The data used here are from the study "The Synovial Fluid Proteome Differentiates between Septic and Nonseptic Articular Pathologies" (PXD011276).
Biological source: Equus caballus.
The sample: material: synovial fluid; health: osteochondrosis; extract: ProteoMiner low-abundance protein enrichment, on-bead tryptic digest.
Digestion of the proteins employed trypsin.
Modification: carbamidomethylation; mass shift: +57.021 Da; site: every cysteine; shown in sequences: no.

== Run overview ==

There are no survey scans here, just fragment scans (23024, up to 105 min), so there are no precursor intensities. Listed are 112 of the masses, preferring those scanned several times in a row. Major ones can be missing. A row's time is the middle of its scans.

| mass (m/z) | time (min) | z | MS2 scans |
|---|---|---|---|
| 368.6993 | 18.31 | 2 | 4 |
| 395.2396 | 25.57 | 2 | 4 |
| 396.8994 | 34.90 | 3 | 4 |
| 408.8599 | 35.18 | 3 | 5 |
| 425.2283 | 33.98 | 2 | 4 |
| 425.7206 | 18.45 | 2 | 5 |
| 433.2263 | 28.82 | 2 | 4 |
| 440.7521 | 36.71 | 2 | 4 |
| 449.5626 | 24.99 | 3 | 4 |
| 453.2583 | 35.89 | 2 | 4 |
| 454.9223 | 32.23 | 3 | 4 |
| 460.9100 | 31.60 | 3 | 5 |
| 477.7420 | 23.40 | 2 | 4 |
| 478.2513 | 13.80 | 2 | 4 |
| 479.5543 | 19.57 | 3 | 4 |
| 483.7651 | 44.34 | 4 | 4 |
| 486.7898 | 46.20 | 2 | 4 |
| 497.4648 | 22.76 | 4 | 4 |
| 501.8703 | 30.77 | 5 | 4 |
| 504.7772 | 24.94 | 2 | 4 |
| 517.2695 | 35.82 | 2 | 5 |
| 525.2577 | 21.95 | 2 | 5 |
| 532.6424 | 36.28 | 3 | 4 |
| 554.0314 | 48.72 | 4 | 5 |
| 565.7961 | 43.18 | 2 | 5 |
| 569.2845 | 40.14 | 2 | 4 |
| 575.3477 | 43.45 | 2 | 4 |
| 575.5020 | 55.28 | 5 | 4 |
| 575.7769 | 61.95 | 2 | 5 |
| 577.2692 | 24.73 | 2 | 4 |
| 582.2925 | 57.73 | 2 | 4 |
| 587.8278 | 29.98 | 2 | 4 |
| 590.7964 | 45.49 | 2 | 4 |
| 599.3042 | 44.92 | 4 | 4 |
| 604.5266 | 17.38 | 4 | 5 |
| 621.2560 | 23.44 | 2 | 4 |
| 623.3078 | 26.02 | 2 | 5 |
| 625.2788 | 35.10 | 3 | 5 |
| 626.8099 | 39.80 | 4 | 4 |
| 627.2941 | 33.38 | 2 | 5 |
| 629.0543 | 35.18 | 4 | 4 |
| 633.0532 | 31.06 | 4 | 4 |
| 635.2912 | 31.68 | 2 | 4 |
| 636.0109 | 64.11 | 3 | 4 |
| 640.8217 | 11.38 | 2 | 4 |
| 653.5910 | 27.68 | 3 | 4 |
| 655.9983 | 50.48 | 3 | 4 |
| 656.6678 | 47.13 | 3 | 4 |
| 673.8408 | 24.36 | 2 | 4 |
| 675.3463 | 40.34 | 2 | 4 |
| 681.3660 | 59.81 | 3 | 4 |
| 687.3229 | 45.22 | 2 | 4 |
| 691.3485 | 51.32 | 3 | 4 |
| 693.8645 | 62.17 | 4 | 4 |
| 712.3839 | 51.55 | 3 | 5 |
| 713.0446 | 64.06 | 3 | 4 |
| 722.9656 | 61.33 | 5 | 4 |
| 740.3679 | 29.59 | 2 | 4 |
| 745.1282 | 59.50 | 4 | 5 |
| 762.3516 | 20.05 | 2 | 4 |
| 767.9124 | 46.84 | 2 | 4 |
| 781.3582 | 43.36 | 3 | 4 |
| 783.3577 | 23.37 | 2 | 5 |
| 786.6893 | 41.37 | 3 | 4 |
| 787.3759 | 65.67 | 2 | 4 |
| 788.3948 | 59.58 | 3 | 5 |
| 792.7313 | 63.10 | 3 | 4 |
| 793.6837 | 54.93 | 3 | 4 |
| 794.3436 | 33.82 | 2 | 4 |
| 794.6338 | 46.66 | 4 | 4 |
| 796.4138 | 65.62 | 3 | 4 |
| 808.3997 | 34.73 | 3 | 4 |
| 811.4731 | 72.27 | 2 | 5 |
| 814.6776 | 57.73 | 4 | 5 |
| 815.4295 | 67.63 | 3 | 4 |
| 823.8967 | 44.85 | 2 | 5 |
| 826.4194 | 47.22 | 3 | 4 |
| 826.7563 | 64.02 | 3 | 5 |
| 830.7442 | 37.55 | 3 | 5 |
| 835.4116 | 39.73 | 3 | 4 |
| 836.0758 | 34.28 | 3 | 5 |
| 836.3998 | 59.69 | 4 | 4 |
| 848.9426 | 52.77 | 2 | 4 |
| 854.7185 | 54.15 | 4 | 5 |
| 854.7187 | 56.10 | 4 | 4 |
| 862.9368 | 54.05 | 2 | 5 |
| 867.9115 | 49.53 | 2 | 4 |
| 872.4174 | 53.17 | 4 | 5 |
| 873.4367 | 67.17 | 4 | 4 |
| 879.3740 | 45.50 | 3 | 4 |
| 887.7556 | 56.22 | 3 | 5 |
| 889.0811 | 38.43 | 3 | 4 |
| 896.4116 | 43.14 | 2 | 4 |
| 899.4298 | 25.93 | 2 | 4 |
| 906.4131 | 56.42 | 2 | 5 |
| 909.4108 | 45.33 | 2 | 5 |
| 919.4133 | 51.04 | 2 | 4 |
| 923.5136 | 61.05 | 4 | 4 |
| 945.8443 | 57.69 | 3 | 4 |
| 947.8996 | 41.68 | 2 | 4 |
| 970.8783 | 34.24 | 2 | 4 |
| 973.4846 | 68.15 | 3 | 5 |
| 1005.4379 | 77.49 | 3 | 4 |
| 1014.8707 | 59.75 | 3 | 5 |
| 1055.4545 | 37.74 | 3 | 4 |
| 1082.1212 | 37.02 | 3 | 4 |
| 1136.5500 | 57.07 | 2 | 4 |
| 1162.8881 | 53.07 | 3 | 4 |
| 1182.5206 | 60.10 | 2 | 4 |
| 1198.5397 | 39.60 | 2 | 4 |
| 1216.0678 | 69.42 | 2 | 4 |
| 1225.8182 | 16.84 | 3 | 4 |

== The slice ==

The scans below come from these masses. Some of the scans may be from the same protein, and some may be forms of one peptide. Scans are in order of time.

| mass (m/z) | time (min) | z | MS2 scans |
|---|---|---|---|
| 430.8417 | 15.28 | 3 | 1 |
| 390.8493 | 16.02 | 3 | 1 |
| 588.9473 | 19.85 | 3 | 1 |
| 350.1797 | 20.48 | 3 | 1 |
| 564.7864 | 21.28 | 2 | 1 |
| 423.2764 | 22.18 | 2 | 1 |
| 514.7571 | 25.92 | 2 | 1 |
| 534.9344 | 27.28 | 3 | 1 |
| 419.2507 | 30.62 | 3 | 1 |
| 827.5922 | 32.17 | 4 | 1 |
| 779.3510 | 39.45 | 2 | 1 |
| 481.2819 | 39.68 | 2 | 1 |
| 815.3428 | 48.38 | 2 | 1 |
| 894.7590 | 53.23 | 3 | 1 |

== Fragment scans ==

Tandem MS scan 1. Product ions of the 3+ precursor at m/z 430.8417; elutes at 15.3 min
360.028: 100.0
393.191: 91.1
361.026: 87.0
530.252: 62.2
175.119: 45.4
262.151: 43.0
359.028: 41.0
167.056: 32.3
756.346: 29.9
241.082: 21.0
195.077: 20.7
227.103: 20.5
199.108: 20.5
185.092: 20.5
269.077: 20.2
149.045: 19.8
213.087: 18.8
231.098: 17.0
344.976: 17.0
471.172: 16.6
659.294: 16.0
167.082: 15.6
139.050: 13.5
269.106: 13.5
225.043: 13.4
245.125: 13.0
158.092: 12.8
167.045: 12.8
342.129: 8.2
Likeliest peptide: M[Oxidation]EEEPEHMSR [99%]
From: Cell growth regulator with EF hand domain protein 1 (CGREF1, F6RYJ8)
Peaks accounted for: 175.119 y1, 262.151 y2, 393.191 y3, 530.252 y4, 659.294 y5, 756.346 y6, 158.092 y1-17, 245.125 y2-17, 213.087 b2-64, 342.129 b3-64, 471.172 b4-64

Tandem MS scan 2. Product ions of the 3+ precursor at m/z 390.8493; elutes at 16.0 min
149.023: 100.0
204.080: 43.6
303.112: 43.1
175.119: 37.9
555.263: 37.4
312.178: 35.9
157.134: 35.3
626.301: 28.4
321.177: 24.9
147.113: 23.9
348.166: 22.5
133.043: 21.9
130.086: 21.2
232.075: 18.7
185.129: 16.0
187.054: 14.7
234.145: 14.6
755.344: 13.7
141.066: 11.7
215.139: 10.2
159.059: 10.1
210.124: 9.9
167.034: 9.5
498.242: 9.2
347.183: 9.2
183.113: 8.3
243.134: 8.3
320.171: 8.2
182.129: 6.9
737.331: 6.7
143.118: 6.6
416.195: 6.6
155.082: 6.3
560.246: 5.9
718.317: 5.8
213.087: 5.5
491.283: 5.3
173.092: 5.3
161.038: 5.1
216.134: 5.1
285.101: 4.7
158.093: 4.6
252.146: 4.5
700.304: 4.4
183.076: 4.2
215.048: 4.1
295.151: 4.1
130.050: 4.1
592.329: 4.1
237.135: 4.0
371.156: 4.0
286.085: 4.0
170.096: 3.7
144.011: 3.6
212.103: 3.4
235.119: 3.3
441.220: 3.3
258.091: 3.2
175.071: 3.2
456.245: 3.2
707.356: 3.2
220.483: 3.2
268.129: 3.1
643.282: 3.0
Likeliest peptide: CAALEAGGEHR [99%]
From: Endosialin (CD248, A0A3Q2HA78)
Peaks accounted for: 175.119 y1, 312.178 y2, 441.220 y3, 498.242 y4, 555.263 y5, 626.301 y6, 755.344 y7, 232.075 b2, 303.112 b3, 416.195 b4, 158.093 y1-17, 295.151 y2-17, 737.331 y7-18, 285.101 b3-18, 133.043 a1, 204.080 a2
Probable second peptide in the scan: QVHPDTGISSK, charge 3, m/z 390.20; its peaks: 147.113 y1, 234.145 y2, 321.177 y3, 491.283 y5, 592.329 y6, 707.356 y7

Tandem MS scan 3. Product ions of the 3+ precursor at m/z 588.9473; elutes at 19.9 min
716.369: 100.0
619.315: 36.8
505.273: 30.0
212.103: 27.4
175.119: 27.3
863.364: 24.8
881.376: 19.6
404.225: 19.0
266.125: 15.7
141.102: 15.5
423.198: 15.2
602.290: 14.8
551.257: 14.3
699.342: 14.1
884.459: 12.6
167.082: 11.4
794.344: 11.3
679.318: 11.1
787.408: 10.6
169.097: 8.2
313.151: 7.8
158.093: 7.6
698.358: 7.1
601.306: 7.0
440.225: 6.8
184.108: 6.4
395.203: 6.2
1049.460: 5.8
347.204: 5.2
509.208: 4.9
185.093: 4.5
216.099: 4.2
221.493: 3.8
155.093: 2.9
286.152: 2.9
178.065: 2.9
Likeliest peptide: DGLHQQDSPAPNTGTAR [99%]
From: Complement C5 (C5, A0A9L0RMF3)
Peaks accounted for: 175.119 y1, 347.204 y3, 404.225 y4, 505.273 y5, 619.315 y6, 716.369 y7, 787.408 y8, 884.459 y9, 423.198 b4, 212.103 b4(2+), 551.257 b5, 679.318 b6, 794.344 b7, 881.376 b8, 1049.460 b10, 158.093 y1-17, 601.306 y6-18, 602.290 y6-17, 698.358 y7-18, 699.342 y7-17, 863.364 b8-18, 395.203 a4, 141.102 int PA-28, 167.082 int SP-18, 169.097 int PA, 185.093 int SP, 216.099 int NT, 266.125 int HQ, 313.151 int PNT, 509.208 int HQQD

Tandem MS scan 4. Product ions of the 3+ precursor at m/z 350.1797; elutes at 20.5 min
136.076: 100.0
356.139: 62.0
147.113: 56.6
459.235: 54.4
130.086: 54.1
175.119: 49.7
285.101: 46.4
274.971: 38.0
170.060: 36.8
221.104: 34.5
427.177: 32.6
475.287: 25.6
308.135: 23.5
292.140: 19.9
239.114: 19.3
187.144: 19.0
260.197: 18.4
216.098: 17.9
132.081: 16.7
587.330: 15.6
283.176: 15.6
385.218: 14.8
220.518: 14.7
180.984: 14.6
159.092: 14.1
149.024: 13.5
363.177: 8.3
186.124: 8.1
Likeliest peptide: M[Oxidation]HAAFGGTLK [98%]
From: Phospholipid transfer protein (PLTP, F7CR03)
Peaks accounted for: 147.113 y1, 260.197 y2, 475.287 y5, 285.101 b2, 356.139 b3, 427.177 b4, 130.086 y1-17, 221.104 b2-64, 292.140 b3-64, 363.177 b4-64, 216.098 int GGT

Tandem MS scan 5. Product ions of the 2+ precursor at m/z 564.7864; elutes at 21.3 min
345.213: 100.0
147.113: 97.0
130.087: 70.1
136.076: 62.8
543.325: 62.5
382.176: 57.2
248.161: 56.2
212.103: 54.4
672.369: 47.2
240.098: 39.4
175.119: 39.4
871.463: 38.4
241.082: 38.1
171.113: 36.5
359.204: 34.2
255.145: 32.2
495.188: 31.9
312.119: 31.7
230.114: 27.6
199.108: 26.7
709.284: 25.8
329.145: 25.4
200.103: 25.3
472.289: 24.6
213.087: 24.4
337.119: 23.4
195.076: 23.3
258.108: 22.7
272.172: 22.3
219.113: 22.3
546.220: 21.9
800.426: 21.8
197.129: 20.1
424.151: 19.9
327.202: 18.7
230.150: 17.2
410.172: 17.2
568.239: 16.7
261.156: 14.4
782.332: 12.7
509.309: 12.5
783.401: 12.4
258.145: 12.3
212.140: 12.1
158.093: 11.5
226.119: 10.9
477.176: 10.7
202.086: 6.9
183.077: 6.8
Likeliest peptide: QEAQEALSPR [99%]
From: Cell growth regulator with EF hand domain protein 1 (CGREF1, F6RYJ8)
Peaks accounted for: 175.119 y1, 272.172 y2, 359.204 y3, 472.289 y4, 543.325 y5, 672.369 y6, 800.426 y7, 871.463 y8, 258.108 b2, 329.145 b3, 158.093 y1-17, 255.145 y2-17, 783.401 y7-17, 240.098 b2-18, 241.082 b2-17, 312.119 b3-17, 568.239 b5-18, 230.114 a2

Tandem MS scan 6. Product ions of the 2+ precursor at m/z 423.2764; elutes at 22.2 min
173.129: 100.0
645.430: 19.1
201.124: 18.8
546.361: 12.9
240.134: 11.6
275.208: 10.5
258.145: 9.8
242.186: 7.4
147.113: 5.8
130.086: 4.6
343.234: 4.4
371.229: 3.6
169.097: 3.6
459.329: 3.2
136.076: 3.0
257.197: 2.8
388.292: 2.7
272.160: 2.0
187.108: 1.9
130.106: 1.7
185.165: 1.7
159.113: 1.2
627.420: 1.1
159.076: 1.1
Likeliest peptide: SIVSALKK [98%]
From: Complement C5 (C5, A0A9L0RMF3)
Peaks accounted for: 147.113 y1, 275.208 y2, 388.292 y3, 459.329 y4, 546.361 y5, 645.430 y6, 201.124 b2, 130.086 y1-17, 257.197 y2-18, 627.420 y6-18, 173.129 a2, 159.076 int SA, 159.113 int VS-28, 169.097 int VS-18, 187.108 int VS, 240.134 int VSA-18, 242.186 int LK, 258.145 int VSA, 272.160 int SAL, 371.229 int IVSA

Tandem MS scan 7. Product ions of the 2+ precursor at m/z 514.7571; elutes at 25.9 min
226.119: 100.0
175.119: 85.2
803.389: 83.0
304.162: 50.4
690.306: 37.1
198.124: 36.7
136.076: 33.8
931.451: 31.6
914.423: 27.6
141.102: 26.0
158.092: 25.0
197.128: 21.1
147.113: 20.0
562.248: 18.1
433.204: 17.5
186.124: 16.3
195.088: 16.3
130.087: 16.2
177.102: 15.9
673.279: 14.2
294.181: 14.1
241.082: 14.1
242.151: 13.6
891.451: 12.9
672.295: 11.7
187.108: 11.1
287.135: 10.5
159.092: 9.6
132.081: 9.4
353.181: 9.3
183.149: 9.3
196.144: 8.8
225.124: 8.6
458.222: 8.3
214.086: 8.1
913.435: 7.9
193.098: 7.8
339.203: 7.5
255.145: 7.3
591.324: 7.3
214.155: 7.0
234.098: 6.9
Likeliest peptide: PQLQEEER [90%]
From: Phospholipid transfer protein (PLTP, F7CR03)
Peaks accounted for: 175.119 y1, 304.162 y2, 433.204 y3, 562.248 y4, 690.306 y5, 803.389 y6, 931.451 y7, 226.119 b2, 339.203 b3, 158.092 y1-17, 287.135 y2-17, 672.295 y5-18, 673.279 y5-17, 913.435 y7-18, 914.423 y7-17, 198.124 a2, 214.155 int QL-28, 242.151 int QL

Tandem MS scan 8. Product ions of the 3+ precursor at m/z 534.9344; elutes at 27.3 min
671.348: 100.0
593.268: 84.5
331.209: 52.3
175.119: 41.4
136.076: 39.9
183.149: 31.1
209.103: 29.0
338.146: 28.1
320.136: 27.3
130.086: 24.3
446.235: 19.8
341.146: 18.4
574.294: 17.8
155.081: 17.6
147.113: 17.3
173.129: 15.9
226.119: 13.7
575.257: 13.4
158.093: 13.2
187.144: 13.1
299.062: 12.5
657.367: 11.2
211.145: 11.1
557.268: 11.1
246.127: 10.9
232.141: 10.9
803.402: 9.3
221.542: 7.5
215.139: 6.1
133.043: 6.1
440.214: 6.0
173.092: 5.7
Likeliest peptide: HAEPTGPLEPQDVGR [99%]
From: Cell growth regulator with EF hand domain protein 1 (CGREF1, F6RYJ8)
Peaks accounted for: 175.119 y1, 232.141 y2, 331.209 y3, 446.235 y4, 574.294 y5, 671.348 y6, 209.103 b2, 338.146 b3, 593.268 b6, 803.402 b8, 158.093 y1-17, 557.268 y5-17, 320.136 b3-18, 575.257 b6-18, 155.081 int GP, 183.149 int PL-28, 211.145 int PL, 226.119 int PQ, 341.146 int PQD, 440.214 int PQDV

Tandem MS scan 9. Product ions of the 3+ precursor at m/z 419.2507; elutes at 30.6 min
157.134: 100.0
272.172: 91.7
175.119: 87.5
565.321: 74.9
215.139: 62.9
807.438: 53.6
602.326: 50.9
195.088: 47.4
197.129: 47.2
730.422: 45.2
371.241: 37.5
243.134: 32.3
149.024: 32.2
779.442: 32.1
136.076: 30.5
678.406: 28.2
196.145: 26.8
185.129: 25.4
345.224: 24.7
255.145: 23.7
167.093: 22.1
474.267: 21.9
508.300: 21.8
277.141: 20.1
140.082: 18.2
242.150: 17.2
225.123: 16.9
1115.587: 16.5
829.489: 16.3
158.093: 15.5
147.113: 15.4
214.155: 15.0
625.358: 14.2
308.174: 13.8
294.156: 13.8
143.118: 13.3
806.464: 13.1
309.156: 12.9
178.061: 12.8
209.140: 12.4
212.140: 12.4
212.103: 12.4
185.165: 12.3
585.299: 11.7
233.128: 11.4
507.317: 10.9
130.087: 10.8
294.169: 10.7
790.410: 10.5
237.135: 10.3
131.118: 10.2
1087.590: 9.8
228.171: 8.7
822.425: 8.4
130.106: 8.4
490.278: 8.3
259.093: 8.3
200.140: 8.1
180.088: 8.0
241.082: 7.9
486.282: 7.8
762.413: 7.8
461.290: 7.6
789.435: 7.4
Likeliest peptide: ALELVKQEGLR [99%]
From: Phospholipid transfer protein (PLTP, F7CR03)
Peaks accounted for: 175.119 y1, 345.224 y3, 474.267 y4, 602.326 y5, 730.422 y6, 829.489 y7, 185.129 b2, 158.093 y1-17, 585.299 y5-17, 157.134 a2

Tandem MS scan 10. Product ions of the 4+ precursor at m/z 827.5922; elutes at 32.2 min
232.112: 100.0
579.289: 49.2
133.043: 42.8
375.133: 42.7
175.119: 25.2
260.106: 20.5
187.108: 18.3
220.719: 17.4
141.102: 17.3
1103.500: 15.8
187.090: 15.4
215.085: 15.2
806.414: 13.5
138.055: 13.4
Likeliest peptide: CVDVNECETGMHQCGEAQVCHNLPGSYR [60%]; else anything else [40%]
From: Fibulin-2 (FBLN2, F6YCN2), if the peptide is right
Peaks accounted for: 175.119 y1, 579.289 y5, 806.414 y7, 1103.500 y9, 260.106 b2, 375.133 b3, 133.043 a1, 232.112 a2

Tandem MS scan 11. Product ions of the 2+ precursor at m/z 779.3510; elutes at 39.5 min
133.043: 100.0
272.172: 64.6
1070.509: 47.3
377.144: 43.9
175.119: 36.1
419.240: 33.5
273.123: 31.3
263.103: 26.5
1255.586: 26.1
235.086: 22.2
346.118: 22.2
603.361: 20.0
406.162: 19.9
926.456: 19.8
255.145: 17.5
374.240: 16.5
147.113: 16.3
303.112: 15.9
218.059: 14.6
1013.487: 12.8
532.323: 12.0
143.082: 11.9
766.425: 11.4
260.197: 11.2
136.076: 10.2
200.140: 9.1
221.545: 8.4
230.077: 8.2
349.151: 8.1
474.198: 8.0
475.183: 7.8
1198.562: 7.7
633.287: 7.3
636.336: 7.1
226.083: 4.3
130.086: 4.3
Likeliest peptide: AACGQGSCYALFPR [99%]
From: Endosialin (CD248, A0A3Q2HA78)
Peaks accounted for: 175.119 y1, 272.172 y2, 419.240 y3, 532.323 y4, 603.361 y5, 766.425 y6, 926.456 y7, 1013.487 y8, 1070.509 y9, 1198.562 y10, 1255.586 y11, 143.082 b2, 303.112 b3, 255.145 y2-17, 218.059 int CG, 346.118 int CGQ, 133.043 imm. C(cam), 136.076 imm. Y

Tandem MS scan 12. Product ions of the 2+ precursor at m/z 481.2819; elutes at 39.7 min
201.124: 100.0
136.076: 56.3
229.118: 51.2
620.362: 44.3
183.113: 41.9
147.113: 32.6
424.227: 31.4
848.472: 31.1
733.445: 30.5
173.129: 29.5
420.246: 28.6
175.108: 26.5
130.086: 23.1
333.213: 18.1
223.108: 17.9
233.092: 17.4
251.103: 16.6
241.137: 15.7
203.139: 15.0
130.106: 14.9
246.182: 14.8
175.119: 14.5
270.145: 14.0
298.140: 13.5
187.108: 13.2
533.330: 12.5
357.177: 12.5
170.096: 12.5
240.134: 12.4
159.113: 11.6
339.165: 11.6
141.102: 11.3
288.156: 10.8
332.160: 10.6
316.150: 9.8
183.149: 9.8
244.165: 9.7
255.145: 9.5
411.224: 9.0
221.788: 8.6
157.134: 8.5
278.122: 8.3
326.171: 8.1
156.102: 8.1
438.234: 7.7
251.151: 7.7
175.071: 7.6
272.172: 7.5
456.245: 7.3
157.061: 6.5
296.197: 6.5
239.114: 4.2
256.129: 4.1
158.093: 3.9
Likeliest peptide: IDISLSSVK [99%]
From: Galectin-3-binding protein (LGALS3BP, A0A3Q2I8H8)
Peaks accounted for: 147.113 y1, 246.182 y2, 333.213 y3, 420.246 y4, 533.330 y5, 620.362 y6, 733.445 y7, 848.472 y8, 229.118 b2, 130.086 y1-17, 411.224 b4-18, 201.124 a2, 157.061 int SS-18, 159.113 int SV-28, 175.071 int SS, 187.108 int SV, 270.145 int SLS-18, 288.156 int SLS, 298.140 int DIS-18, 316.150 int DIS

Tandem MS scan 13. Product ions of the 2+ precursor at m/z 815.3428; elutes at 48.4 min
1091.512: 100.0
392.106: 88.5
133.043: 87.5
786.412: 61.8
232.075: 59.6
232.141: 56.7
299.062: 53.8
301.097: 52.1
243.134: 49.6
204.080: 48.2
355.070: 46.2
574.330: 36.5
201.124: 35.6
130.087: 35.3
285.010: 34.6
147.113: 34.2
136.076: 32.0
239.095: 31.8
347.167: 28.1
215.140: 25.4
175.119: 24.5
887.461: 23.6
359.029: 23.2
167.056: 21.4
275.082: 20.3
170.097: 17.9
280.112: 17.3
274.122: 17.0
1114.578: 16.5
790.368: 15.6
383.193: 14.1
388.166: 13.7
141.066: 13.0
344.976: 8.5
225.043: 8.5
Likeliest peptide: CACFPGFSLQDDGR [99%]
From: Fibulin-2 (FBLN2, F6YCN2)
Peaks accounted for: 175.119 y1, 232.141 y2, 347.167 y3, 790.368 y7, 1091.512 y10, 232.075 b2, 392.106 b3, 133.043 a1, 204.080 a2, 201.124 int SL

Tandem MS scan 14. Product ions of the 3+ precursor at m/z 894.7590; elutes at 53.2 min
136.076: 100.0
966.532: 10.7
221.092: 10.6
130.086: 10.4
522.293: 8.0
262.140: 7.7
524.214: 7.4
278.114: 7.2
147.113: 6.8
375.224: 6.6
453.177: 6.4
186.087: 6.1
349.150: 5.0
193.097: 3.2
Likeliest peptide: YGYNAYQSFQTQQHPSFLFLDK [90%]
From: Galectin-3-binding protein (LGALS3BP, A0A3Q2I8H8)
Peaks accounted for: 147.113 y1, 262.140 y2, 375.224 y3, 522.293 y4, 966.532 y8, 221.092 b2, 130.086 y1-17, 193.097 a2, 186.087 int NA, 278.114 int YN, 349.150 int YNA, 136.076 imm. Y

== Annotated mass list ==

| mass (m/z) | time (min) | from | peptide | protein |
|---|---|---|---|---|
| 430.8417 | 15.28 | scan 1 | M[Oxidation]EEEPEHMSR | CGREF1 |
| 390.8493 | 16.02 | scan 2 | CAALEAGGEHR | CD248 |
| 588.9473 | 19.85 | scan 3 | DGLHQQDSPAPNTGTAR | Complement C5 (A0A9L0RMF3) |
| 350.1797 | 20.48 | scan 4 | M[Oxidation]HAAFGGTLK | PLTP |
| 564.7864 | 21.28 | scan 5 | QEAQEALSPR | CGREF1 |
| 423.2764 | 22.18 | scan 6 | SIVSALKK | Complement C5 (A0A9L0RMF3) |
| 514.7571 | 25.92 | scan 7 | PQLQEEER | PLTP |
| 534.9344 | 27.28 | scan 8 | HAEPTGPLEPQDVGR | CGREF1 |
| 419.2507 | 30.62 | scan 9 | ALELVKQEGLR | PLTP |
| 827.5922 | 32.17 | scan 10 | CVDVNECETGMHQCGEAQVCHNLPGSYR (uncertain) | FBLN2, if the peptide is right |
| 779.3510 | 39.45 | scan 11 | AACGQGSCYALFPR | CD248 |
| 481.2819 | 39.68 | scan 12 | IDISLSSVK | LGALS3BP |
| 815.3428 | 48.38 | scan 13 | CACFPGFSLQDDGR | FBLN2 |
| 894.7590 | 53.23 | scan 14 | YGYNAYQSFQTQQHPSFLFLDK | LGALS3BP |

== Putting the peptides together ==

- Scans 1, 5 and 8: 3 peptides of Cell growth regulator with EF hand domain protein 1 (CGREF1, F6RYJ8). These scans cover residues 84-93, 172-186 and 197-206 of its 285 residues.
- Scans 2 and 11: 2 peptides of Endosialin (CD248, A0A3Q2HA78). These scans cover residues 27-40 and 131-141 of its 773 residues.
- Scans 3 and 6: 2 peptides of Complement C5 (C5, A0A9L0RMF3). These scans cover residues 1207-1214 and 1230-1246 of its 1679 residues.
- Scans 4, 7 and 9: 3 peptides of Phospholipid transfer protein (PLTP, F7CR03). These scans cover residues 81-91, 204-213 and 306-313 of its 547 residues.
- Scans 12 and 14: 2 peptides of Galectin-3-binding protein (LGALS3BP, A0A3Q2I8H8). These scans cover residues 217-225 and 435-456 of its 567 residues.